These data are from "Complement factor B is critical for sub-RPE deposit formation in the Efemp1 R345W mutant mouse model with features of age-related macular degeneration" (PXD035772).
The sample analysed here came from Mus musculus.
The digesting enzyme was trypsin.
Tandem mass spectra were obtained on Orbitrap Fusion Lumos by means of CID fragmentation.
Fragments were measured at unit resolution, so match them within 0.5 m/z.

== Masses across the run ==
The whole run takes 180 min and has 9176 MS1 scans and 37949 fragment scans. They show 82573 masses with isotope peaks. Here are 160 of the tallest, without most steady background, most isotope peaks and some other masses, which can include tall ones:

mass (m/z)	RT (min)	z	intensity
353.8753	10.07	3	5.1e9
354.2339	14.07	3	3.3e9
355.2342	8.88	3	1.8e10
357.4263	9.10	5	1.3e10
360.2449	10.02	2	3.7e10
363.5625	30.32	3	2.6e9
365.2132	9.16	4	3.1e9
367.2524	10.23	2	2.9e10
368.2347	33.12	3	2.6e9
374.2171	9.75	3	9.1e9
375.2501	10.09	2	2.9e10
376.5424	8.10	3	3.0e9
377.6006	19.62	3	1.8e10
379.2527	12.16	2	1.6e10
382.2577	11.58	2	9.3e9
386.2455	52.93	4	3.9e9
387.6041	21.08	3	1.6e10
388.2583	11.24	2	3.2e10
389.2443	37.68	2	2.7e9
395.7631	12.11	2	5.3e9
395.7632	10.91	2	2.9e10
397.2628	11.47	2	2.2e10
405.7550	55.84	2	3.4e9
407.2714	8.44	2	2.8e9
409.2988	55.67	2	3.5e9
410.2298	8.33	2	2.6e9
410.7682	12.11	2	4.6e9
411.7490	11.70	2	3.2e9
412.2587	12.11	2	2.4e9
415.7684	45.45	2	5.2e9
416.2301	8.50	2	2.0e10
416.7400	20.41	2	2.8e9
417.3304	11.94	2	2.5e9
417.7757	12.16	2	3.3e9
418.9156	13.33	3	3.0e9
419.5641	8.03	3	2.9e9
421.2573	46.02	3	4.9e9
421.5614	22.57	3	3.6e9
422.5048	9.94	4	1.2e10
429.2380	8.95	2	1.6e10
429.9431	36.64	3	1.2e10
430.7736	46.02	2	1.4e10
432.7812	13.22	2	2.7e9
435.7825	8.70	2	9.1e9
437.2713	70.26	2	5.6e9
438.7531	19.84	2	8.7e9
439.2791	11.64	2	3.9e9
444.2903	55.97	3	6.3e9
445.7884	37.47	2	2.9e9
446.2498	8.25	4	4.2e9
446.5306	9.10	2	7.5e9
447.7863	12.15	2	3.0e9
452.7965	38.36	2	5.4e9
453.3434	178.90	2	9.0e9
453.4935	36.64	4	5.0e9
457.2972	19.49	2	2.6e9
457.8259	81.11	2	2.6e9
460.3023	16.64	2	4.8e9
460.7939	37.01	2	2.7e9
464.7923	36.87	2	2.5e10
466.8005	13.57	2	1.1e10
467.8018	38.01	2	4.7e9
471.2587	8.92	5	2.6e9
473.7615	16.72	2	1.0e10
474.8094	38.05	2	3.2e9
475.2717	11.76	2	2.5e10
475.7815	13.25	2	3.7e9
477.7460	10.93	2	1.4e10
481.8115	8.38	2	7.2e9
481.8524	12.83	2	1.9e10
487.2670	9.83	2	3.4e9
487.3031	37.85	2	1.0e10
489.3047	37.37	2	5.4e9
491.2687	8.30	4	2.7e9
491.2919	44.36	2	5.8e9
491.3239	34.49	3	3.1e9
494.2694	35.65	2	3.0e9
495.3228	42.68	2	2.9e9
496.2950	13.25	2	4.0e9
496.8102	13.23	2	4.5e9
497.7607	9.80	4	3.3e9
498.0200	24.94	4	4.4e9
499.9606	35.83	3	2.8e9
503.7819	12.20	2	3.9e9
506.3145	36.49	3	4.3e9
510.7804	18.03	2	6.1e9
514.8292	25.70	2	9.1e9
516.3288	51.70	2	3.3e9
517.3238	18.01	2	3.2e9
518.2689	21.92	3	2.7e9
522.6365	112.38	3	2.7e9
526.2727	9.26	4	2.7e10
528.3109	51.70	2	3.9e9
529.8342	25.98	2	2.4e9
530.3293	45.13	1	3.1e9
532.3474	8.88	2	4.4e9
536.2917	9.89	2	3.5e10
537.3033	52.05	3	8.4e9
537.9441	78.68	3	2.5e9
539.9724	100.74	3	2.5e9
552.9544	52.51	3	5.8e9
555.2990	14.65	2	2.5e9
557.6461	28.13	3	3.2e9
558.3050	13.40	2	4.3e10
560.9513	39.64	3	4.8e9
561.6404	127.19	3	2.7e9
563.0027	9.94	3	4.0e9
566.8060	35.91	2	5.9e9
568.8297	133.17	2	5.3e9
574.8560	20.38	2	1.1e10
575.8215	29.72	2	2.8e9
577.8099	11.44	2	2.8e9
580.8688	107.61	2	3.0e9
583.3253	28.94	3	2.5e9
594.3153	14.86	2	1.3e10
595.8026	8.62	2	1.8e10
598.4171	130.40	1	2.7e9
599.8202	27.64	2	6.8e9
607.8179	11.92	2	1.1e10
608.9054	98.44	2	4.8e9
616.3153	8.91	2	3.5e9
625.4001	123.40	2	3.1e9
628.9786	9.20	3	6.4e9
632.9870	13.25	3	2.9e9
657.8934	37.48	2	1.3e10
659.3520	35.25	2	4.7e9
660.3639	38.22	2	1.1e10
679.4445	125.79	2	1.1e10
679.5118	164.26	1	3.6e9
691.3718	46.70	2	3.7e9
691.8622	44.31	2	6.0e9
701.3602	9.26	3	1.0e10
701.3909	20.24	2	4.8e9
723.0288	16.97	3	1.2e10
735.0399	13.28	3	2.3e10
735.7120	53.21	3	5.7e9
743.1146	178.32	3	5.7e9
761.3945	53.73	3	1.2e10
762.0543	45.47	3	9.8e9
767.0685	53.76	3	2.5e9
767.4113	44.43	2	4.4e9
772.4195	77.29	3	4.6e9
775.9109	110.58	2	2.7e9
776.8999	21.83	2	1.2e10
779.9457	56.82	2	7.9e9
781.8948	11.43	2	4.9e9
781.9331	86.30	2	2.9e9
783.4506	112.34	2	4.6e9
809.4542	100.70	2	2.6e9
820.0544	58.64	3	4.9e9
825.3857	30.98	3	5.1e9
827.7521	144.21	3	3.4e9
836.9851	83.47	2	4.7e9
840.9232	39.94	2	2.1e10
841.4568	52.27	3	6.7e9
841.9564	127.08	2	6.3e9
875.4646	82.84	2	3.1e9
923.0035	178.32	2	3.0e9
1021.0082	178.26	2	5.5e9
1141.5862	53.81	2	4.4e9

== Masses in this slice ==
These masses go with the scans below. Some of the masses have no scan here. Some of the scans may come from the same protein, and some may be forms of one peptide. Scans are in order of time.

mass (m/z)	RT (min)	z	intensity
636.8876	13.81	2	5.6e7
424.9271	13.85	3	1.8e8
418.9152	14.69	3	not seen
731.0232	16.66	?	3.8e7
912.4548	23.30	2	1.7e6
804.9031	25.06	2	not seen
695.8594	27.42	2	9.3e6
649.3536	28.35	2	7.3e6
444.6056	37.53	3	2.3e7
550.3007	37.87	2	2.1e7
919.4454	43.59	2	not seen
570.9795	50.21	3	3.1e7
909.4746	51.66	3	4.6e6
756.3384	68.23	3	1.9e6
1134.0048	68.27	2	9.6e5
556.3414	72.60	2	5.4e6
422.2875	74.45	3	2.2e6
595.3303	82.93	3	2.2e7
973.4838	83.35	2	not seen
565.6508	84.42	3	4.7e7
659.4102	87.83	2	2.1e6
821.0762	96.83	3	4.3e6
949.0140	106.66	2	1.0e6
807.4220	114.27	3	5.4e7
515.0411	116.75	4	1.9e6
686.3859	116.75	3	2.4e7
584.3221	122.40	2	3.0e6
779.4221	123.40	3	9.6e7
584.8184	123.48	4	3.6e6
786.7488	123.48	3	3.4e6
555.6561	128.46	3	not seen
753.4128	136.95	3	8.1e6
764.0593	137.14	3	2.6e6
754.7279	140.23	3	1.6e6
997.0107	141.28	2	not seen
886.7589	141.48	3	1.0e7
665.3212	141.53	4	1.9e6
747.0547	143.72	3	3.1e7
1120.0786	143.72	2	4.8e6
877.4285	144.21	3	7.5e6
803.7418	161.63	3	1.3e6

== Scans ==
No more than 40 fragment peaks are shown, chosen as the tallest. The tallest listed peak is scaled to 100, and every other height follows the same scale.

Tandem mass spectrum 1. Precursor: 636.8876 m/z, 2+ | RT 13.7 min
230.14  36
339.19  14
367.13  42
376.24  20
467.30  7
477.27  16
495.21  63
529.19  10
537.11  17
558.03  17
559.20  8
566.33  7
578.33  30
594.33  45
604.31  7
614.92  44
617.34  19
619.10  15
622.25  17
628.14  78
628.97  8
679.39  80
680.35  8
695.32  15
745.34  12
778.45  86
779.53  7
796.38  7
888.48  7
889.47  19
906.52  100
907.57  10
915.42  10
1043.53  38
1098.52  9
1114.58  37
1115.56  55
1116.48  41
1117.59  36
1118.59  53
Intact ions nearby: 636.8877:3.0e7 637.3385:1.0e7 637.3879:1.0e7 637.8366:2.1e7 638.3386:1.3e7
Assigned peaks: 376.24 y1, 578.33 y3, 679.39 y4, 778.45 y5, 906.52 y6, 367.13 b1, 495.21 b2, 594.33 b3, 695.32 b4, 796.38 b5, 888.48 y6-H2O, 889.47 y6-NH3, 339.19 a1, 467.30 a2, 566.33 a3, 477.27 y2 or b2-H2O, 628.14 precursor-H2O²⁺, 680.35 y4 M+1, 907.57 y6 M+1
Peptide: [TMT6plex]-HQVTTTK[TMT6plex] (99%)
Source protein: Titin (Ttn, A2ASS6)

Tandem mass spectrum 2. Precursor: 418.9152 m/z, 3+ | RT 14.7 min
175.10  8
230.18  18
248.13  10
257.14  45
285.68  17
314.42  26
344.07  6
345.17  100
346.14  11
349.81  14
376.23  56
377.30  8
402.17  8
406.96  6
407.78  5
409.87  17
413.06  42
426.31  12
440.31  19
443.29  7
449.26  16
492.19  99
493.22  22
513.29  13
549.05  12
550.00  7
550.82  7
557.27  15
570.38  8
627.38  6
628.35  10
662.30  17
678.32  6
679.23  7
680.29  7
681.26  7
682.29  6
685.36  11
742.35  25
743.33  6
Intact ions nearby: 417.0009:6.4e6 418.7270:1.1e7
Assigned peaks: 376.23 y1, 513.29 y2, 257.14 y2²⁺, 570.38 y3, 285.68 y3²⁺, 627.38 y4, 314.42 y4²⁺, 349.81 y5²⁺, 406.96 y6²⁺, 344.07 b1, 443.29 b2, 557.27 b3, 628.35 b4, 685.36 b5, 742.35 b6, 440.31 b7²⁺, 426.31 b2-NH3, 413.06 precursor-H2O³⁺, 377.30 y1 M+1, 743.33 b6 M+1
Peptide: [TMT6plex]-NVNAGGHK[TMT6plex] (99%)
Source protein: Non-selective voltage-gated ion channel VDAC1 (Vdac1, Q60932)

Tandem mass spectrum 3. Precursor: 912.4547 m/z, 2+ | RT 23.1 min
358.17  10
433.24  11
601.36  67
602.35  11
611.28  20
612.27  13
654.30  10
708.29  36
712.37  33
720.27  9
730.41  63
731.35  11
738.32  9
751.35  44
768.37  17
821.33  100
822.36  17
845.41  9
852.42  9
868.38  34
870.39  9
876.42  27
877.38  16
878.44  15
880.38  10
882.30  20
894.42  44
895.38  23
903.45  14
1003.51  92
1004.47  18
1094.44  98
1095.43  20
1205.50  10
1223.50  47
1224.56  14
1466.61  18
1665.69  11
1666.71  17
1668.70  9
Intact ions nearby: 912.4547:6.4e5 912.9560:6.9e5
Assigned peaks: 433.24 y2, 601.36 y4, 730.41 y5, 845.41 y6, 1003.51 y8, 1466.61 y13, 358.17 b1, 821.33 b6, 1094.44 b9, 1223.50 b10, 712.37 y5-H2O, 1205.50 y10 or b10-H2O, 903.45 precursor-H2O²⁺, 731.35 y5 M+1, 822.36 b6 M+1, 1004.47 y8 M+1, 1095.43 b9 M+1, 1224.56 b10 M+1
Peptide: [TMT6plex]-QSSSSDGTDEPAGK[TMT6plex] (99%)
Source protein: Cotranscriptional regulator ARB2A (Arb2a, Q3TNH5)

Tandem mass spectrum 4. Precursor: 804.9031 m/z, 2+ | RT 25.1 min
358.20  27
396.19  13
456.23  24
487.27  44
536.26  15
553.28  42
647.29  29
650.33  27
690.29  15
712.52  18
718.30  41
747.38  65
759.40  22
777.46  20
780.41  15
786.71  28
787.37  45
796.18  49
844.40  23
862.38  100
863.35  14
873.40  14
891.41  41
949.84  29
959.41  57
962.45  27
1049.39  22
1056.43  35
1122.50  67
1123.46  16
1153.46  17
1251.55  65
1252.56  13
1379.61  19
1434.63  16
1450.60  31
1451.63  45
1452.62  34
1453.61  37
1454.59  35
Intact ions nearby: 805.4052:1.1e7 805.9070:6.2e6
Assigned peaks: 456.23 y4, 553.28 y5, 650.33 y6, 747.38 y7, 891.41 y9, 962.45 y10, 1122.50 y11, 1251.55 y12, 358.20 b1, 487.27 b2, 647.29 b3, 718.30 b4, 862.38 b6, 959.41 b7, 1056.43 b8, 1153.46 b9, 1434.63 b12, 536.26 y5-NH3, 873.40 y9-H2O, 787.37 b5-H2O, 844.40 b6-H2O, 690.29 a4, 777.46 a5, 796.18 precursor-H2O²⁺, 863.35 b6 M+1, 1123.46 y11 M+1, 1252.56 y12 M+1
Peptide: [TMT6plex]-QEC[Carbamidomethyl]ASGPPPPPSR (99%)
Source protein: ADAMTS-like protein 4 (Adamtsl4, Q80T21)

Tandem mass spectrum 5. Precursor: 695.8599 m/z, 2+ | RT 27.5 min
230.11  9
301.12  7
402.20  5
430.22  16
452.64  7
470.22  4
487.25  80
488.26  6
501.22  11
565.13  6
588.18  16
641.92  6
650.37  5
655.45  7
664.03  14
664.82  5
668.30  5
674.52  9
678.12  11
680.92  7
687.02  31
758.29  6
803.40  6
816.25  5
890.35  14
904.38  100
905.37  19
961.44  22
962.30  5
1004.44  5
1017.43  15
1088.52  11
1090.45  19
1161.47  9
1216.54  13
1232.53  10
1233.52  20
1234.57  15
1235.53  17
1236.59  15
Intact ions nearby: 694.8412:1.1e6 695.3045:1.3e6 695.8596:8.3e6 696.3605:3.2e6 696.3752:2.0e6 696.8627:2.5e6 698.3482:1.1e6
Assigned peaks: 487.25 y5, 803.40 y8, 890.35 y9, 961.44 y10, 1090.45 y11, 301.12 b1, 430.22 b2, 501.22 b3, 588.18 b4, 904.38 b7, 1017.43 b8, 1088.52 b9, 1216.54 b11, 470.22 y5-NH3, 687.02 precursor-H2O²⁺, 488.26 y5 M+1, 905.37 b7 M+1, 962.30 y10 M+1
Peptide: [TMT6plex]-AEASSNDIAGAR (99%)
Source protein: Protein capicua homolog (Cic, Q924A2)

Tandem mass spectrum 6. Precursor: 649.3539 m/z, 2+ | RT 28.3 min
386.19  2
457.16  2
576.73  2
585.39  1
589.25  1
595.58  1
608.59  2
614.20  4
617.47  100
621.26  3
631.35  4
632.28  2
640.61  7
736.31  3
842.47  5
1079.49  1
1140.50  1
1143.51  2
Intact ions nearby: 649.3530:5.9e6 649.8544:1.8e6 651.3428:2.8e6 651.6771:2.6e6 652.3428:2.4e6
Assigned peaks: 631.35 b4-NH3, 640.61 precursor-H2O²⁺
Peptide: [TMT6plex]-TM[Oxidation]AVNC[Carbamidomethyl]K[TMT6plex] (60%)
Source protein: Titin (Ttn, A2ASS6), if the peptide is right

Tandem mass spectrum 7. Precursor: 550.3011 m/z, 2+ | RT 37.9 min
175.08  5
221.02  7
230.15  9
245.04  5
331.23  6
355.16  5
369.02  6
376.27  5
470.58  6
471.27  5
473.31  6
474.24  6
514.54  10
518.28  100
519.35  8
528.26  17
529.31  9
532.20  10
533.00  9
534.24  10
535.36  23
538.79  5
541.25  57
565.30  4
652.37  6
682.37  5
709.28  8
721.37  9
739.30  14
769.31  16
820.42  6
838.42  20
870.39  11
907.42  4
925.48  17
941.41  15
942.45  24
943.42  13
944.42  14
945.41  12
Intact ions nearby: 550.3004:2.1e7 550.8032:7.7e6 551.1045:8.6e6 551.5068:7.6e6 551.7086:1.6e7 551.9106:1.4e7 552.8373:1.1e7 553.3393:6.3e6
Assigned peaks: 175.08 y1, 535.36 y5, 682.37 y6, 769.31 y7, 331.23 b1, 565.30 b3, 652.37 b4, 739.30 b5, 838.42 b6, 925.48 b7, 245.04 y2-NH3, 518.28 y5-NH3, 376.27 y7-H2O²⁺, 721.37 b5-H2O, 820.42 b6-H2O, 907.42 b7-H2O, 541.25 precursor-H2O²⁺, 519.35 y5-NH3 M+1
Peptide: [TMT6plex]-TSFSSVSR (99%)
Source protein: Keratin, type II cytoskeletal 5 (Krt5, Q922U2) (or a close relative)

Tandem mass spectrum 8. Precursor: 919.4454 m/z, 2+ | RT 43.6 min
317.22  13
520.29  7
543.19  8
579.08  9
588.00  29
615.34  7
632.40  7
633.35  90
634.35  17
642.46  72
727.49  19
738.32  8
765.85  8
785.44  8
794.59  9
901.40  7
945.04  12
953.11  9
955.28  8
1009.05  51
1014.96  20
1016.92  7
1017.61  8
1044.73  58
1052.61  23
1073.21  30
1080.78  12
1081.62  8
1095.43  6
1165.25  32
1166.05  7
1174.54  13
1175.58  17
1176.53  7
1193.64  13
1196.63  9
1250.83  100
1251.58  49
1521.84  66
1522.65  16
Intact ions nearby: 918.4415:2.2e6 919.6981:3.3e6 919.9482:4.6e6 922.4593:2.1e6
Assigned peaks: no assignments
Peptide: none found

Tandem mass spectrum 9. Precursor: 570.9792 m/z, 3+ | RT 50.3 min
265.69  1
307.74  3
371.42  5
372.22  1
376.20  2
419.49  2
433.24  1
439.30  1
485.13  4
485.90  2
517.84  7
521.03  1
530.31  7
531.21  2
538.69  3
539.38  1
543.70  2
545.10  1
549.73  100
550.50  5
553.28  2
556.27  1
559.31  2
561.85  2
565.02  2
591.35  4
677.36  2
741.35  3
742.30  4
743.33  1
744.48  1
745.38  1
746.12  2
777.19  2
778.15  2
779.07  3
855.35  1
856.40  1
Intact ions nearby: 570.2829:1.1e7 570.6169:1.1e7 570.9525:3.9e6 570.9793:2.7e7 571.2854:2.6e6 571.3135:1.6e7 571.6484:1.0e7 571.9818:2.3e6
Assigned peaks: 530.31 y3, 677.36 y4, 485.13 y6²⁺, 549.73 y7²⁺, 307.74 b3²⁺, 742.30 b4, 517.84 b6²⁺, 591.35 b7²⁺, 565.02 precursor-H2O³⁺, 531.21 y3 M+1, 743.33 b4 M+1
Peptide: [TMT6plex]-IRDQYEM[Oxidation]PGK[TMT6plex] (99%)
Source protein: Titin (Ttn, A2ASS6)

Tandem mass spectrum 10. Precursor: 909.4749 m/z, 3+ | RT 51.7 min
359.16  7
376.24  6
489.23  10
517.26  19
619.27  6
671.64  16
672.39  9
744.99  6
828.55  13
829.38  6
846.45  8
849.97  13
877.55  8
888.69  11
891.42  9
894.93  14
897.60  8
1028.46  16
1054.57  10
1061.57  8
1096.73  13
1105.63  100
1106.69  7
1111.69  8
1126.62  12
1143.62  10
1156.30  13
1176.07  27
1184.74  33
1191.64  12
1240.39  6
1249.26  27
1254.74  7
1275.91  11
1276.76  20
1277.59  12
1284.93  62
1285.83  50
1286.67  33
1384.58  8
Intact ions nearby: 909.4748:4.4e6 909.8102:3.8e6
Assigned peaks: 376.24 y1, 1143.62 y8, 849.97 y14²⁺, 1105.63 y20²⁺, 1156.30 y21²⁺, 1184.74 y22²⁺, 359.16 b1, 517.26 b3, 1028.46 b9, 1384.58 b13, 1054.57 b20²⁺, 1111.69 b21²⁺, 1126.62 y8-NH3, 1254.74 y9-NH3, 1096.73 y20-H2O²⁺, 489.23 a3
Peptide: [TMT6plex]-EGTPGGTAQAGVEAQPARAENEK[TMT6plex] (99%)
Source protein: Ryanodine receptor 1 (Ryr1, E9PZQ0)

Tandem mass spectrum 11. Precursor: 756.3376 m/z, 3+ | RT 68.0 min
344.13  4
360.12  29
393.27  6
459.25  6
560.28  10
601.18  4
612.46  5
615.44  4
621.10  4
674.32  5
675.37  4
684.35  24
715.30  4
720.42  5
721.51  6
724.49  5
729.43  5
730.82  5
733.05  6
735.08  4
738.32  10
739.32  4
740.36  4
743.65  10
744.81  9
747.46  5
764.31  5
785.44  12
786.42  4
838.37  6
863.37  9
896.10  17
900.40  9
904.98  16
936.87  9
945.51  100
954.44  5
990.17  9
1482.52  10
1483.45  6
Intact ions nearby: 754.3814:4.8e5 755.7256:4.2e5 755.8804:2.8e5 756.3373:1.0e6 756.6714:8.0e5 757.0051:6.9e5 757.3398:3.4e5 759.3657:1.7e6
Assigned peaks: 360.12 y3, 459.25 y4, 560.28 y5, 785.44 y7, 393.27 y7²⁺, 900.40 y8, 344.13 b1, 601.18 b3, 764.31 b4, 863.37 b5, 684.35 b9²⁺, 1482.52 b10, 954.44 b14²⁺, 990.17 b15²⁺, 896.10 b13-H2O²⁺, 945.51 b14-H2O²⁺, 743.65 y13-H2O²⁺ or y13-NH3²⁺, 904.98 b13²⁺ or y15-H2O²⁺, 786.42 y7 M+1, 1483.45 b10 M+1
Peptide: [TMT6plex]-NPC[Carbamidomethyl]YVDDNC[Carbamidomethyl]DPQTVANR (99%)
Source protein: Aldehyde dehydrogenase family 3 member B2 (Aldh3b2, E9Q3E1) (or a close relative)

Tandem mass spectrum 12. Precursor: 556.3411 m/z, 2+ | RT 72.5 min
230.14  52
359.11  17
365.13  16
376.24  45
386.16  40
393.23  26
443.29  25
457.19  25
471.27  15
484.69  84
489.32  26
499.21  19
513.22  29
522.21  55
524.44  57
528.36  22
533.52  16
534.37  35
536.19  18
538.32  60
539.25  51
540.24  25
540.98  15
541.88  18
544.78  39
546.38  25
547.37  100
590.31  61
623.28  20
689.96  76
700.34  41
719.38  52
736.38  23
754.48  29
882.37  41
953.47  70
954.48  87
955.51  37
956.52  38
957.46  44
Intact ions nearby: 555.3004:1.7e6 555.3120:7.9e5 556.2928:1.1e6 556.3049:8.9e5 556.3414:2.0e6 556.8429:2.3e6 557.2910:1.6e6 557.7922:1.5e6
Assigned peaks: no assignments
Peptide: not identified

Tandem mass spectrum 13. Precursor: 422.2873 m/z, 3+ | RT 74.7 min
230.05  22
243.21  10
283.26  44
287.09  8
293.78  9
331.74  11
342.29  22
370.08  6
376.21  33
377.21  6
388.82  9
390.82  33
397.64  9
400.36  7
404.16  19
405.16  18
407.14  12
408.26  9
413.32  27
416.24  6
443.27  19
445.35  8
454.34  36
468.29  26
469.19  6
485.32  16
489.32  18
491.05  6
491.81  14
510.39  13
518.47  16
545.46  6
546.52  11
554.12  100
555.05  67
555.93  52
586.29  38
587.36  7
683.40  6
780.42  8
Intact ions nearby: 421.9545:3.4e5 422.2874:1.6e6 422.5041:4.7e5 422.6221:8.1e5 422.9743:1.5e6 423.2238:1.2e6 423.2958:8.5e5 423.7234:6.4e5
Assigned peaks: 376.21 y1, 489.32 y2, 586.29 y3, 293.78 y3²⁺, 683.40 y4, 342.29 y4²⁺, 780.42 y5, 390.82 y5²⁺, 485.32 b2, 243.21 b2²⁺, 388.82 b5²⁺, 445.35 b6²⁺, 468.29 b2-NH3, 416.24 precursor-H2O³⁺, 377.21 y1 M+1, 469.19 b2-NH3 M+1, 587.36 y3 M+1
Peptide: [TMT6plex]-VRPPPLK[TMT6plex] (99%)
Source protein: Protein capicua homolog (Cic, Q924A2)

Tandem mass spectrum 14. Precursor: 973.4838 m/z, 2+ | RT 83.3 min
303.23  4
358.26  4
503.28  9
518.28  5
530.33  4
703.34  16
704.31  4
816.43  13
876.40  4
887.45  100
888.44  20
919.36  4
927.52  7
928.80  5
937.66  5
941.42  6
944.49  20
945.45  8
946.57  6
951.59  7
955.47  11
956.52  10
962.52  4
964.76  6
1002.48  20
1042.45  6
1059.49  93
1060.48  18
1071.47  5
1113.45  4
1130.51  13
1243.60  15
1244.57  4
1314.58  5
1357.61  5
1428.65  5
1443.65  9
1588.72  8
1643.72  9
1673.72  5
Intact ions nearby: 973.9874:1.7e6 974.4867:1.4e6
Assigned peaks: 303.23 y2, 503.28 y4, 887.45 y8, 1002.48 y9, 1357.61 y12, 1428.65 y13, 1588.72 y14, 358.26 b1, 518.28 b2, 944.49 b6, 1059.49 b7, 1314.58 b10, 1443.65 b11, 1643.72 b13, 927.52 b6-NH3, 1042.45 b7-NH3, 703.34 y6 or b4, 816.43 b5 or y7, 1130.51 y10 or b8, 1243.60 y11 or b9, 888.44 y8 M+1, 945.45 b6 M+1, 1060.48 b7 M+1
Peptide: [TMT6plex]-QC[Carbamidomethyl]ANLQN[Deamidated]AIAEAEQR (95%)
Source protein: Keratin, type II cytoskeletal 5 (Krt5, Q922U2) (or a close relative)

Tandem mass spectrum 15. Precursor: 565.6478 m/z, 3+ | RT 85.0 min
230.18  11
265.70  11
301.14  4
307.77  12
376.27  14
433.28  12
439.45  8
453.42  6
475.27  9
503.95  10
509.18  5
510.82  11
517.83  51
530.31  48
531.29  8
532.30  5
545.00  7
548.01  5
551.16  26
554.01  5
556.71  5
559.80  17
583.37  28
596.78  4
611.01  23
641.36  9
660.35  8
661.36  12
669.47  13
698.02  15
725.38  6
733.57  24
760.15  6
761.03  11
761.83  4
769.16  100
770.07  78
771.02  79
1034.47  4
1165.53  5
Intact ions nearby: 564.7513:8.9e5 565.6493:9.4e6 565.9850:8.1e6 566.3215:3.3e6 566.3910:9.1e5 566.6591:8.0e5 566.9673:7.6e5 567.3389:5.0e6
Relative to scan 9, the neutral mass is about 15.99 Da lighter. The peaks in common include that scan's b3²⁺, b6²⁺ and y3. Moved by the same mass, divided by the ion's charge: scan 9's b7²⁺ to 583.37, y4 to 661.36.
Assigned peaks: 376.27 y1, 433.28 y2, 530.31 y3, 265.70 y3²⁺, 661.36 y4, 307.77 b3²⁺, 453.42 b5²⁺, 1034.47 b6, 517.83 b6²⁺, 1165.53 b7, 583.37 b7²⁺, 660.35 b9²⁺, 725.38 b4-NH3, 559.80 precursor-H2O³⁺, 531.29 y3 M+1
Peptide: [TMT6plex]-IRDQYEMPGK[TMT6plex] (99%)
Source protein: Titin (Ttn, A2ASS6)

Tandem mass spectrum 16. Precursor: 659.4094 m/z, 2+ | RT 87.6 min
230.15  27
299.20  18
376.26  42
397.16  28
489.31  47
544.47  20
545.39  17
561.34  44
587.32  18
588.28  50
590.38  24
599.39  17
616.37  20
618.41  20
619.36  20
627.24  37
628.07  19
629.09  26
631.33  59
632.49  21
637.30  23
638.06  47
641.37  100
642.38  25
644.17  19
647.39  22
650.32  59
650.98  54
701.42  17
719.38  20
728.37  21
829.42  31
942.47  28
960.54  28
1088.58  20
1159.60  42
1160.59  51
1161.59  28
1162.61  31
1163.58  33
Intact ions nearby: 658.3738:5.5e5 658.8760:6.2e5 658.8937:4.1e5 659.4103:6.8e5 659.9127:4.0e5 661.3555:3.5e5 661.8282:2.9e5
Assigned peaks: 376.26 y1, 489.31 y2, 590.38 y3, 719.38 y4, 960.54 y6, 599.39 b3, 728.37 b4, 829.42 b5, 942.47 b6, 701.42 y4-H2O, 650.32 precursor-H2O²⁺
Peptide: [TMT6plex]-QQLETLK[TMT6plex] (98%)
Source protein: DNA-directed RNA polymerase III subunit RPC3 (Polr3c, Q9D483) (or a close relative)

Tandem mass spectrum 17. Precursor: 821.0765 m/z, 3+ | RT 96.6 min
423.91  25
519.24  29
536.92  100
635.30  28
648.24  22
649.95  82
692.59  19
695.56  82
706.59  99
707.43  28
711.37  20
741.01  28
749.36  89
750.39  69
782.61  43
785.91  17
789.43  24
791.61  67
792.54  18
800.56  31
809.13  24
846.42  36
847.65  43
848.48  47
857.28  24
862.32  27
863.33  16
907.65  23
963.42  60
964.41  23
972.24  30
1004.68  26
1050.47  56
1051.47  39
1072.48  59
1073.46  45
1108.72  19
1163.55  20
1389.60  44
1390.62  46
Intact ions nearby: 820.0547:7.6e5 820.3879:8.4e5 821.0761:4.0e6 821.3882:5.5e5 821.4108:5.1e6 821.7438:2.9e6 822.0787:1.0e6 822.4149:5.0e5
Assigned peaks: 519.24 y5, 648.24 y6, 749.36 y7, 862.32 y8, 963.42 y9, 1050.47 y10, 1163.55 y11, 1389.60 y13, 695.56 y13²⁺, 635.30 b5, 789.43 b7, 846.42 b8, 423.91 b8²⁺, 1072.48 b10, 536.92 b10²⁺, 649.95 b12²⁺, 706.59 b13²⁺, 800.56 b15²⁺, 907.65 b17²⁺, 972.24 b18²⁺, 1108.72 b21²⁺, 741.01 b14-H2O²⁺, 863.33 y8 M+1, 964.41 y9 M+1, 1051.47 y10 M+1, 1073.46 b10 M+1, 1390.62 y13 M+1
Peptide: [TMT6plex]-HGGPGPGGPEPELSTITEGSEAR (99%)
Source protein: RelA-associated inhibitor (Ppp1r13l, Q5I1X5)

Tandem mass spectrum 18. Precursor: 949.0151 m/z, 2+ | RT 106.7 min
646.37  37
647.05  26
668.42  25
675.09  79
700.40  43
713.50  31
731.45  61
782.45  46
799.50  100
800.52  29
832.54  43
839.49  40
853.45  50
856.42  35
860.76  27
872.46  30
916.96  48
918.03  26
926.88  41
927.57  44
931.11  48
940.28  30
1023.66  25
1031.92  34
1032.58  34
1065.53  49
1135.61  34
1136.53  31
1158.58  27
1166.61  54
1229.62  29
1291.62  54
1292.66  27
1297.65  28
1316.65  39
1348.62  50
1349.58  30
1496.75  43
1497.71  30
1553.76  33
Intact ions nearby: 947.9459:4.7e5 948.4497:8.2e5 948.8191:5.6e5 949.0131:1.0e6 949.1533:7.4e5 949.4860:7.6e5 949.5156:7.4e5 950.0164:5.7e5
Assigned peaks: 731.45 y7, 832.54 y8, 1158.58 y11, 1229.62 y12, 1316.65 y13, 668.42 b4, 853.45 b6, 1065.53 b8, 1166.61 b9, 940.28 precursor-H2O²⁺
Peptide: [TMT6plex]-STYSANVLTPSATVTR (90%)
Source protein: Titin (Ttn, A2ASS6)

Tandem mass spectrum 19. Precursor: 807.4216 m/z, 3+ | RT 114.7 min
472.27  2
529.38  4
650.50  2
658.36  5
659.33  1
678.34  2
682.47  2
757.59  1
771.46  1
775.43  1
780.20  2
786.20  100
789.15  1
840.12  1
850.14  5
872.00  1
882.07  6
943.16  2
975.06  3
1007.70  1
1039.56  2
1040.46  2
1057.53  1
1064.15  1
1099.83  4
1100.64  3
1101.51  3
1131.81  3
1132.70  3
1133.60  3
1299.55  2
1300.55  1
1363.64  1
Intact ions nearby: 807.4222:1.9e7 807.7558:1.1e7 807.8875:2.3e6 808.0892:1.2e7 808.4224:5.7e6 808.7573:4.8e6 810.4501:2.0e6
Assigned peaks: no assignments
Peptide: no confident match

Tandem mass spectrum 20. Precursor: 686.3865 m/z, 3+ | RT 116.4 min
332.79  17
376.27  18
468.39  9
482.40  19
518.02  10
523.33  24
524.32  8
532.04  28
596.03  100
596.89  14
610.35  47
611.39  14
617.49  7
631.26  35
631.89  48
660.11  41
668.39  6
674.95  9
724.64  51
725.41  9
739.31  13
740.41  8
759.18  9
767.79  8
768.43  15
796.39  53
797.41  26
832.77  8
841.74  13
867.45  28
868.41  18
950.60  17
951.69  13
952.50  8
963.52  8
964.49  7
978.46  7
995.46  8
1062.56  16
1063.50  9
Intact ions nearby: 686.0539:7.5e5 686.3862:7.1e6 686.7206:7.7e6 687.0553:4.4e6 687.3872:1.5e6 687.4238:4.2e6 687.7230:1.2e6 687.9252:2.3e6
Assigned peaks: 376.27 y1, 523.33 y2, 610.35 y3, 739.31 y4, 796.39 y5, 867.45 y6, 995.46 y7, 332.79 b3²⁺, 963.52 b6, 482.40 b6²⁺, 1062.56 b7, 532.04 b7²⁺, 596.03 b8²⁺, 631.26 b9²⁺, 660.11 b10²⁺, 724.64 b11²⁺, 767.79 b12²⁺, 841.74 b13²⁺, 978.46 y7-NH3, 524.32 y2 M+1, 611.39 y3 M+1, 740.41 y4 M+1, 797.41 y5 M+1, 868.41 y6 M+1, 1063.50 b7 M+1
Peptide: [TMT6plex]-YRDTVVVQAGESFK[TMT6plex] (99%)
Source protein: Titin (Ttn, A2ASS6)

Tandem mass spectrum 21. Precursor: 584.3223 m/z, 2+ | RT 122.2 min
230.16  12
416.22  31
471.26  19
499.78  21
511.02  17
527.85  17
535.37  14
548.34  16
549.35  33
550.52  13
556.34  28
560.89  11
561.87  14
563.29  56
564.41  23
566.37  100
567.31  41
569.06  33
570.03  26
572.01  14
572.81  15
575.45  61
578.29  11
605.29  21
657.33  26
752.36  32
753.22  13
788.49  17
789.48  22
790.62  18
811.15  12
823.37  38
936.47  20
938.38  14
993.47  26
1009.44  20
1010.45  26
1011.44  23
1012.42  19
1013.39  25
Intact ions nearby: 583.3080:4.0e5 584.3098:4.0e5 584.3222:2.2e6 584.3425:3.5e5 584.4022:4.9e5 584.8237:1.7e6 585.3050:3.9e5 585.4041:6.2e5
Assigned peaks: 605.29 y5, 752.36 y6, 416.22 b2, 563.29 b3, 823.37 b5, 936.47 b6, 993.47 b7, 535.37 a3, 575.45 precursor-H2O²⁺, 564.41 b3 M+1, 753.22 y6 M+1
Peptide: [TMT6plex]-GEFPYLGR (98%)
Source protein: Membrane-associated guanylate kinase, WW and PDZ domain-containing protein 3 (Magi3, Q9EQJ9)

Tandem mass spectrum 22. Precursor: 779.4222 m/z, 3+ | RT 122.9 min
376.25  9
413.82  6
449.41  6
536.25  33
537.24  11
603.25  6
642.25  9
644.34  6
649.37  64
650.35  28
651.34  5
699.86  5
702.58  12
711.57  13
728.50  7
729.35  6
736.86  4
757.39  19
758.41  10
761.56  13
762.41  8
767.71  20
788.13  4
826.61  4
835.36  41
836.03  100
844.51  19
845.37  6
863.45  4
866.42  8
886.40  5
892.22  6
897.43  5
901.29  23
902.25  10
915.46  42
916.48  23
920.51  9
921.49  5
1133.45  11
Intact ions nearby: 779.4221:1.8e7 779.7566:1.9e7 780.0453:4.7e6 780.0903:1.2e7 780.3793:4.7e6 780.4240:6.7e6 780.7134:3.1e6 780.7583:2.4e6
Assigned peaks: 376.25 y1, 536.25 y2, 649.37 y3, 762.41 y4, 863.45 y5, 920.51 y6, 711.57 y11²⁺, 644.34 b5, 757.39 b6, 915.46 b8, 788.13 b15²⁺, 901.29 b17²⁺, 702.58 y11-H2O²⁺, 897.43 b8-H2O, 699.86 b13-H2O²⁺, 728.50 b14-H2O²⁺, 835.36 b16-H2O²⁺, 844.51 b7 or b16²⁺, 537.24 y2 M+1, 650.35 y3 M+1, 758.41 b6 M+1, 916.48 b8 M+1, 921.49 y6 M+1
Peptide: [TMT6plex]-NTAGAISAPSESTGTIIC[Carbamidomethyl]K[TMT6plex] (99%)
Source protein: Titin (Ttn, A2ASS6)

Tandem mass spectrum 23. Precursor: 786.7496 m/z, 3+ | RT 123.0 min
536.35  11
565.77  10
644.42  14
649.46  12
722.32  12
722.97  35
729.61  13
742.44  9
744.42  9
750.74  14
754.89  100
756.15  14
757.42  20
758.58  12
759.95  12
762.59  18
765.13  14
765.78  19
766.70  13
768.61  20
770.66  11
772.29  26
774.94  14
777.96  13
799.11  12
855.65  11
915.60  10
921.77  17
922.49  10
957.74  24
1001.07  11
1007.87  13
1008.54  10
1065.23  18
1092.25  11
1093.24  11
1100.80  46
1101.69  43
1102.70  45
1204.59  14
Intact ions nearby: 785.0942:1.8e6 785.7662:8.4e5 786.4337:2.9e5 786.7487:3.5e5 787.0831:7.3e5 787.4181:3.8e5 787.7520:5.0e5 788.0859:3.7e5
Against scan 22, this peptide measures about 21.98 Da heavier. Recurring here: that scan's b5, b6, b8, y2, y3 and y4. Shifted by that mass, divided by the ion's charge: that scan's b15²⁺ to 799.11, y11²⁺ to 722.32.
Assigned peaks: 536.35 y2, 649.46 y3, 762.59 y4, 722.32 y11²⁺, 957.74 y17²⁺, 644.42 b5, 757.42 b6, 915.60 b8, 799.11 b15²⁺, 855.65 b16²⁺, 744.42 y4-H2O, 758.58 b6 M+1
Peptide: [TMT6plex]-NTAGAISAPSESTGTIIC[Carbamidomethyl]K[TMT6plex] and a sodium ion in place of a proton (+21.982 Da), position not fixed by the fragments (90%)
Source protein: Titin (Ttn, A2ASS6)

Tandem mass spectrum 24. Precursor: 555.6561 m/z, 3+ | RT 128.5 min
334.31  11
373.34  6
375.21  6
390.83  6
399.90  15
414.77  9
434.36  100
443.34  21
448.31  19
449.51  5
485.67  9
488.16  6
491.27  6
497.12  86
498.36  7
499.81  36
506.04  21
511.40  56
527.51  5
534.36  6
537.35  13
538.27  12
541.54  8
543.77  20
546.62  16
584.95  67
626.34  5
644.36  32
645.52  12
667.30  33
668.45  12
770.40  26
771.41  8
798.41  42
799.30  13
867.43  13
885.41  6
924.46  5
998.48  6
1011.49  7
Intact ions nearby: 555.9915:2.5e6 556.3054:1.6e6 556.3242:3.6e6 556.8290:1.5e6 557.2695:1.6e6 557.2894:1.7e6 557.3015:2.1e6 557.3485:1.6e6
Assigned peaks: 375.21 y3, 770.40 y7, 867.43 y8, 434.36 y8²⁺, 924.46 y9, 511.40 y10²⁺, 644.36 b4, 798.41 b6, 399.90 b6²⁺, 448.31 b7²⁺, 497.12 b8²⁺, 626.34 b4-H2O, 645.52 b4 M+1, 771.41 y7 M+1, 799.30 b6 M+1
Peptide: [TMT6plex]-VLDSPGPPANITVR (99%)
Source protein: Titin (Ttn, A2ASS6)

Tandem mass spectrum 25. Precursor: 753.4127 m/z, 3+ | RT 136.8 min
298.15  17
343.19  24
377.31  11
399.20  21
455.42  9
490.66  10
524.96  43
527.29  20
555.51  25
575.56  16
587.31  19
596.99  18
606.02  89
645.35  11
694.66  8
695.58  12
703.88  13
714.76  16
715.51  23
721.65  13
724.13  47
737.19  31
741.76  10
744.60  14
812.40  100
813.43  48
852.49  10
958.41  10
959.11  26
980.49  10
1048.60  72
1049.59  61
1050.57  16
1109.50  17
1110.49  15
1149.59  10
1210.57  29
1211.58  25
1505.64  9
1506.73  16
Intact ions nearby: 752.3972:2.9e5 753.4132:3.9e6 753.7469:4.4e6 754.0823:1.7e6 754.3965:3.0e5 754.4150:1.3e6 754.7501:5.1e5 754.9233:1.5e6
Assigned peaks: 343.19 y3, 527.29 y5, 377.31 y7²⁺, 852.49 y8, 1048.60 y10, 524.96 y10²⁺, 1149.59 y11, 575.56 y11²⁺, 724.13 y14²⁺, 587.31 b3, 812.40 b5, 455.42 b6²⁺, 980.49 b7, 1109.50 b8, 555.51 b8²⁺, 1210.57 b9, 606.02 b9²⁺, 703.88 b11²⁺, 1505.64 b12, 958.41 b16²⁺, 596.99 b9-H2O²⁺, 645.35 b10-H2O²⁺, 744.60 b12-H2O²⁺, 813.43 b5 M+1, 1049.59 y10 M+1, 1110.49 b8 M+1, 1211.58 b9 M+1
Peptide: [TMT6plex]-EVEPQPAETPVVPEAIPAR (99%)
Source protein: ADAMTS-like 5 (Adamtsl5, D3Z689)

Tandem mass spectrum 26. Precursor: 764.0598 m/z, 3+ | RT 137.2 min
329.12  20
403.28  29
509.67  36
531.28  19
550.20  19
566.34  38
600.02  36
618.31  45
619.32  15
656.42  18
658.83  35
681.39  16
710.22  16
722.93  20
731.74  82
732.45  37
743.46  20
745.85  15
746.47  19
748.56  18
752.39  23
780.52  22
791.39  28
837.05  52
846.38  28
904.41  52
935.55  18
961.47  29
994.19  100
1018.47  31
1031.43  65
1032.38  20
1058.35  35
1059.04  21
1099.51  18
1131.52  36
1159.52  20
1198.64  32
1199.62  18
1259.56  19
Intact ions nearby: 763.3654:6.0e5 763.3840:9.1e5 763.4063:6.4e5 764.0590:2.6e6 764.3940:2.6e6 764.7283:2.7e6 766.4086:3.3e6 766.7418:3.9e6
Assigned peaks: 403.28 y3, 531.28 y4, 618.31 y5, 846.38 y7, 1031.43 y9, 1159.52 y10, 791.39 b4, 904.41 b5, 961.47 b6, 1018.47 b7, 509.67 b7²⁺, 1131.52 b8, 1259.56 b9, 658.83 b10²⁺, 722.93 b11²⁺, 780.52 b12²⁺, 837.05 b13²⁺, 994.19 b16²⁺, 1058.35 b17²⁺, 656.42 y12-H2O²⁺, 935.55 b15-H2O²⁺, 619.32 y5 M+1, 1032.38 y9 M+1
Peptide: [TMT6plex]-W[Dioxidation]QSQLGGLQGQDLSQVER (85%)
Source protein: Laminin subunit alpha-5 (Lama5, Q61001)

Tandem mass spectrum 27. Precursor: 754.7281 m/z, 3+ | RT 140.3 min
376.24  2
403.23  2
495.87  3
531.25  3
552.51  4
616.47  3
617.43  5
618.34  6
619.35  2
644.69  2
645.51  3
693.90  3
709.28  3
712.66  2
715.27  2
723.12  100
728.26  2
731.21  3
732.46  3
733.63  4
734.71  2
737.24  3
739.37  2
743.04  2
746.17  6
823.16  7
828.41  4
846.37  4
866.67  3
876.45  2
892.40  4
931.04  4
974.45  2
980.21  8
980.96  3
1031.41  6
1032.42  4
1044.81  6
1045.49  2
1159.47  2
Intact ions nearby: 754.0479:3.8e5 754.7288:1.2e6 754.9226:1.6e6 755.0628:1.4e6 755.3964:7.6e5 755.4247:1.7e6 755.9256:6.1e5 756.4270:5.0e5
Compared with scan 26, this peptide measures about 28.00 Da lighter. The peaks in common include scan 26's y3, y7, y9 and y10. Moved by the same mass: scan 26's b5 to 876.45.
Assigned peaks: 403.23 y3, 731.21 y6, 846.37 y7, 974.45 y8, 1031.41 y9, 1159.47 y10, 693.90 y13²⁺, 876.45 b5, 616.47 b9²⁺, 828.41 y7-H2O, 1032.42 y9 M+1
Peptide: [TMT6plex]-W[Trp->Kynurenin]QSQLGGLQGQDLSQVER (85%)
Source protein: Laminin subunit alpha-5 (Lama5, Q61001)

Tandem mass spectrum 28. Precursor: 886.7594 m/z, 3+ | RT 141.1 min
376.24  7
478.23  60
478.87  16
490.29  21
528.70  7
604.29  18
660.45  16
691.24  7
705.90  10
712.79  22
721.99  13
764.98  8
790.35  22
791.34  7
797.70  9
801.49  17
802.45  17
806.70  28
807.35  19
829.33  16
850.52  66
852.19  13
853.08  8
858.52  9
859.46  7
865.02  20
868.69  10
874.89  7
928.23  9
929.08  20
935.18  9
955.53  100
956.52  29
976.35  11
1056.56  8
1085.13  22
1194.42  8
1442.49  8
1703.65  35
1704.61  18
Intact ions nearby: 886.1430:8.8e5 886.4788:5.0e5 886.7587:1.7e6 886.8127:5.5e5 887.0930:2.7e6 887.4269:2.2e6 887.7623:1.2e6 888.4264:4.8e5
Assigned peaks: 376.24 y1, 490.29 y2, 660.45 y4, 858.52 y6, 955.53 y7, 478.23 y7²⁺, 1056.56 y8, 528.70 y8²⁺, 935.18 y14²⁺, 604.29 b3, 691.24 b4, 790.35 b5, 976.35 b7, 1194.42 b8, 1442.49 b10, 721.99 b10²⁺, 1703.65 b12, 852.19 b12²⁺, 1085.13 b17²⁺, 829.33 b6-H2O, 712.79 b10-H2O²⁺, 791.34 b5 M+1, 956.52 y7 M+1, 1704.61 b12 M+1
Peptide: [TMT6plex]-C[Carbamidomethyl]DVSVGEW[Dioxidation]TM[Oxidation]C[Carbamidomethyl]TPPTGINK[TMT6plex] (90%)
Source protein: Titin (Ttn, A2ASS6)

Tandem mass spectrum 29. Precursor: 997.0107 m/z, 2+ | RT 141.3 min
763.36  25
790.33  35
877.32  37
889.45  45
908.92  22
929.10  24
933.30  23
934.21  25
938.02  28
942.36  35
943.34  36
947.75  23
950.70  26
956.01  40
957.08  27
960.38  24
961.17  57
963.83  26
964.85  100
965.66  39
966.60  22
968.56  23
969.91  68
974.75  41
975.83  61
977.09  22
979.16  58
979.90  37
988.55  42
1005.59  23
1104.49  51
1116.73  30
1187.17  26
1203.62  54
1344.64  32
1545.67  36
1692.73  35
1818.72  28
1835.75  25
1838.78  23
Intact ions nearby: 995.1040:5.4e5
Assigned peaks: 790.33 y6, 889.45 y7, 1344.64 y11, 1545.67 y13, 1692.73 y14, 763.36 b5, 877.32 b6, 1005.59 b7, 1104.49 b8, 1203.62 b9, 1818.72 b14
Peptide: [TMT6plex]-AFSNNNQVVNQMLER (99%)
Source protein: Aldehyde dehydrogenase family 3 member B2 (Aldh3b2, E9Q3E1)

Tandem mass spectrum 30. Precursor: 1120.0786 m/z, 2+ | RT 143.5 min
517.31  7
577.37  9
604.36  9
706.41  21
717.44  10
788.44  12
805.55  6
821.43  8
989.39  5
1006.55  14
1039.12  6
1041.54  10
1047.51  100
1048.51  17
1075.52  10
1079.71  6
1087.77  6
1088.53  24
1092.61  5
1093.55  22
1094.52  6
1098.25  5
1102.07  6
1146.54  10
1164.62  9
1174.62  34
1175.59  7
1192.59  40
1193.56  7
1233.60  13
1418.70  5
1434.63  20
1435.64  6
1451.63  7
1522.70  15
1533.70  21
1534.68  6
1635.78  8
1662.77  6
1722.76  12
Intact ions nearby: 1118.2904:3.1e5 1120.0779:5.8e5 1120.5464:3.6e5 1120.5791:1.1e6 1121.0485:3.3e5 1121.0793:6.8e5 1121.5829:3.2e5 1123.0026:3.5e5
Assigned peaks: 577.37 y4, 706.41 y5, 821.43 y6, 1047.51 y8, 1146.54 y9, 1233.60 y10, 1451.63 y11, 1522.70 y12, 1635.78 y13, 1722.76 y14, 517.31 b3, 604.36 b4, 717.44 b5, 788.44 b6, 1006.55 b7, 1093.55 b8, 1192.59 b9, 1418.70 b11, 1533.70 b12, 1662.77 b13, 1434.63 y11-NH3, 1075.52 b8-H2O, 1174.62 b9-H2O, 1164.62 a9, 1048.51 y8 M+1, 1094.52 b8 M+1, 1175.59 b9-H2O M+1, 1193.56 b9 M+1, 1435.64 y11-NH3 M+1, 1534.68 b12 M+1
Peptide: [TMT6plex]-TSVSLAW[Dioxidation]SVPEDEGGSK[TMT6plex] (90%)
Source protein: Titin (Ttn, A2ASS6)

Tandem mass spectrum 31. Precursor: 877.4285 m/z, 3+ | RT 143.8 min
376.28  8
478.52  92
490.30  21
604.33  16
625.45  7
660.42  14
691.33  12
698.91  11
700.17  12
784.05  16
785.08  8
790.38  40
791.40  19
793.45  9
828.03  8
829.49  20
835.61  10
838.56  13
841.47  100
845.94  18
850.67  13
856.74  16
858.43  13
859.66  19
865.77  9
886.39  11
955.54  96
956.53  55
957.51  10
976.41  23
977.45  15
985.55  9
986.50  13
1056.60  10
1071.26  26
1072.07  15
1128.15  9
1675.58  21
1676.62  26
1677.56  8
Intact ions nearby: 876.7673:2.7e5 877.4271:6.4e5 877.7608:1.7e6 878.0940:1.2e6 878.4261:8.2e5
Relative to scan 28, this peptide measures about 27.99 Da lighter. The peaks in common include that scan's b7, y1, y2, y4, y6, y7, y7²⁺ and y8. Moved by the same mass, divided by the ion's charge: that scan's b12 to 1675.58, b12²⁺ to 838.56, b17²⁺ to 1071.26.
Assigned peaks: 376.28 y1, 490.30 y2, 660.42 y4, 858.43 y6, 955.54 y7, 478.52 y7²⁺, 1056.60 y8, 828.03 y12²⁺, 604.33 b3, 691.33 b4, 790.38 b5, 976.41 b7, 1675.58 b12, 838.56 b12²⁺, 1071.26 b17²⁺, 1128.15 b18²⁺, 841.47 y6-NH3, 625.45 b9-H2O²⁺, 698.91 b10-H2O²⁺, 829.49 b12-H2O²⁺ or b6-H2O, 791.40 b5 M+1, 956.53 y7 M+1, 977.45 b7 M+1, 1676.62 b12 M+1
Peptide: [TMT6plex]-C[Carbamidomethyl]DVSVGEW[Trp->Kynurenin]TM[Oxidation]C[Carbamidomethyl]TPPTGINK[TMT6plex] (85%)
Source protein: Titin (Ttn, A2ASS6)

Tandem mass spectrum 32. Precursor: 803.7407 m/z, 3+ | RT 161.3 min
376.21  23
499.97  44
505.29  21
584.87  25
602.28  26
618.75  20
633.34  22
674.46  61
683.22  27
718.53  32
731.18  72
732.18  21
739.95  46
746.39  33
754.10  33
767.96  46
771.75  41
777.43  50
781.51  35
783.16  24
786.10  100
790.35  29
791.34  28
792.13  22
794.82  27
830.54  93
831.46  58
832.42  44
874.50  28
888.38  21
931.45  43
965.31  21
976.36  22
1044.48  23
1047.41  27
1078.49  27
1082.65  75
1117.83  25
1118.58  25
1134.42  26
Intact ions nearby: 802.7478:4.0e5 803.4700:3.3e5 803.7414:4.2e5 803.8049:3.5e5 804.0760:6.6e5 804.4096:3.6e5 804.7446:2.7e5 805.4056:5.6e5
Assigned peaks: 602.28 y5, 731.18 y6, 931.45 y8, 1044.48 y9, 888.38 y16²⁺, 965.31 b6, 1078.49 b7, 618.75 b9²⁺, 683.22 b10²⁺, 739.95 b11²⁺, 790.35 b12²⁺, 1082.65 b17²⁺, 674.46 b10-H2O²⁺, 781.51 b12-H2O²⁺, 830.54 y7 or y15²⁺, 732.18 y6 M+1
Peptide: [TMT6plex]-W[Trp->Kynurenin]NTDNTLGTEITVEDQLAR (30%)
Source protein: Non-selective voltage-gated ion channel VDAC1 (Vdac1, Q60932), if the peptide is right

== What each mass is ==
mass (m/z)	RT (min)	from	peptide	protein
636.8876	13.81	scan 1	[TMT6plex]-HQVTTTK[TMT6plex]	Ttn
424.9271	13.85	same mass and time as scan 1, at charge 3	[TMT6plex]-HQVTTTK[TMT6plex]	Ttn
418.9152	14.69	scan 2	[TMT6plex]-NVNAGGHK[TMT6plex]	Vdac1
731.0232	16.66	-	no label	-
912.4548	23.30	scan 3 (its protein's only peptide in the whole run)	[TMT6plex]-QSSSSDGTDEPAGK[TMT6plex]	Arb2a (rests on one peptide)
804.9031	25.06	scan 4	[TMT6plex]-QEC[Carbamidomethyl]ASGPPPPPSR	Adamtsl4
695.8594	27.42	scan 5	[TMT6plex]-AEASSNDIAGAR	Cic
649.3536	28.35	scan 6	[TMT6plex]-TM[Oxidation]AVNC[Carbamidomethyl]K[TMT6plex] (uncertain)	Ttn, if the peptide is right
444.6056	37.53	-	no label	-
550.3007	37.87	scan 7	[TMT6plex]-TSFSSVSR	Krt5 (or a close relative)
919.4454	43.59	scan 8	no label	-
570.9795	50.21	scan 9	[TMT6plex]-IRDQYEM[Oxidation]PGK[TMT6plex]	Ttn
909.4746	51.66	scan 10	[TMT6plex]-EGTPGGTAQAGVEAQPARAENEK[TMT6plex]	Ryr1
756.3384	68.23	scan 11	[TMT6plex]-NPC[Carbamidomethyl]YVDDNC[Carbamidomethyl]DPQTVANR	Aldh3b2 (or a close relative)
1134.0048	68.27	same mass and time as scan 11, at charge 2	[TMT6plex]-NPC[Carbamidomethyl]YVDDNC[Carbamidomethyl]DPQTVANR	Aldh3b2 (or a close relative)
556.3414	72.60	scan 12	no label	-
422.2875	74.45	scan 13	[TMT6plex]-VRPPPLK[TMT6plex]	Cic
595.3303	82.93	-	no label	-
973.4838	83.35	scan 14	[TMT6plex]-QC[Carbamidomethyl]ANLQN[Deamidated]AIAEAEQR	Krt5 (or a close relative)
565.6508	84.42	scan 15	[TMT6plex]-IRDQYEMPGK[TMT6plex]	Ttn
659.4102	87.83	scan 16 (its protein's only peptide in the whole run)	[TMT6plex]-QQLETLK[TMT6plex]	Polr3c (or a close relative) (rests on one peptide)
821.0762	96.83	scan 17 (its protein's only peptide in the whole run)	[TMT6plex]-HGGPGPGGPEPELSTITEGSEAR	Ppp1r13l (rests on one peptide)
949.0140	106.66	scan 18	[TMT6plex]-STYSANVLTPSATVTR	Ttn
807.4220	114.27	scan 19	no label	-
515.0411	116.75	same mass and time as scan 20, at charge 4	[TMT6plex]-YRDTVVVQAGESFK[TMT6plex]	Ttn
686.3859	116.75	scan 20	[TMT6plex]-YRDTVVVQAGESFK[TMT6plex]	Ttn
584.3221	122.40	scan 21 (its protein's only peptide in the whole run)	[TMT6plex]-GEFPYLGR	Magi3 (rests on one peptide)
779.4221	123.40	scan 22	[TMT6plex]-NTAGAISAPSESTGTIIC[Carbamidomethyl]K[TMT6plex]	Ttn
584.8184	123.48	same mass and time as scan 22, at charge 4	[TMT6plex]-NTAGAISAPSESTGTIIC[Carbamidomethyl]K[TMT6plex]	Ttn
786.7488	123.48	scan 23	[TMT6plex]-NTAGAISAPSESTGTIIC[Carbamidomethyl]K[TMT6plex], carrying a sodium ion in place of a proton (+21.982 Da) at an undetermined site	Ttn
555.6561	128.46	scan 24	[TMT6plex]-VLDSPGPPANITVR	Ttn
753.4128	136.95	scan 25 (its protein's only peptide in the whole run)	[TMT6plex]-EVEPQPAETPVVPEAIPAR	Adamtsl5 (rests on one peptide)
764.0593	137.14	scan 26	[TMT6plex]-W[Dioxidation]QSQLGGLQGQDLSQVER	Lama5
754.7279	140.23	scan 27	[TMT6plex]-W[Trp->Kynurenin]QSQLGGLQGQDLSQVER	Lama5
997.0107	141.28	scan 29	[TMT6plex]-AFSNNNQVVNQMLER	Aldh3b2
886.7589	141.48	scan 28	[TMT6plex]-C[Carbamidomethyl]DVSVGEW[Dioxidation]TM[Oxidation]C[Carbamidomethyl]TPPTGINK[TMT6plex]	Ttn
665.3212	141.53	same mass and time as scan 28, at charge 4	[TMT6plex]-C[Carbamidomethyl]DVSVGEW[Dioxidation]TM[Oxidation]C[Carbamidomethyl]TPPTGINK[TMT6plex]	Ttn
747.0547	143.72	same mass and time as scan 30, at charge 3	[TMT6plex]-TSVSLAW[Dioxidation]SVPEDEGGSK[TMT6plex]	Ttn
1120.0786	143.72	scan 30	[TMT6plex]-TSVSLAW[Dioxidation]SVPEDEGGSK[TMT6plex]	Ttn
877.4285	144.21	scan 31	[TMT6plex]-C[Carbamidomethyl]DVSVGEW[Trp->Kynurenin]TM[Oxidation]C[Carbamidomethyl]TPPTGINK[TMT6plex]	Ttn
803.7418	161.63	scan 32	[TMT6plex]-W[Trp->Kynurenin]NTDNTLGTEITVEDQLAR (only a guess)	Vdac1, if the peptide is right

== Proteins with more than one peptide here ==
- Scans 1, 9, 15, 18, 20, 22, 23, 24, 28, 30 and 31: 8 peptides of Titin (Ttn, A2ASS6). These scans cover residues 20133-20148, 22141-22159, 24338-24351, 24666-24684, 28063-28076, 31836-31852, 33794-33803 and 34396-34402 of its 35213 residues. Scan 6 may belong here too.
- Scans 5 and 13: 2 peptides of Protein capicua homolog (Cic, Q924A2). These scans cover residues 1601-1612 and 2236-2242 of its 2510 residues.
- Scans 7 and 14: 2 peptides of Keratin, type II cytoskeletal 5 (Krt5, Q922U2). These scans cover residues 30-37 and 400-414 of its 580 residues.
- Scans 11 and 29: 2 peptides of Aldehyde dehydrogenase family 3 member B2 (Aldh3b2, E9Q3E1). These scans cover residues 228-244 and 379-393 of its 479 residues. 1 of the peptides could also come from a close relative.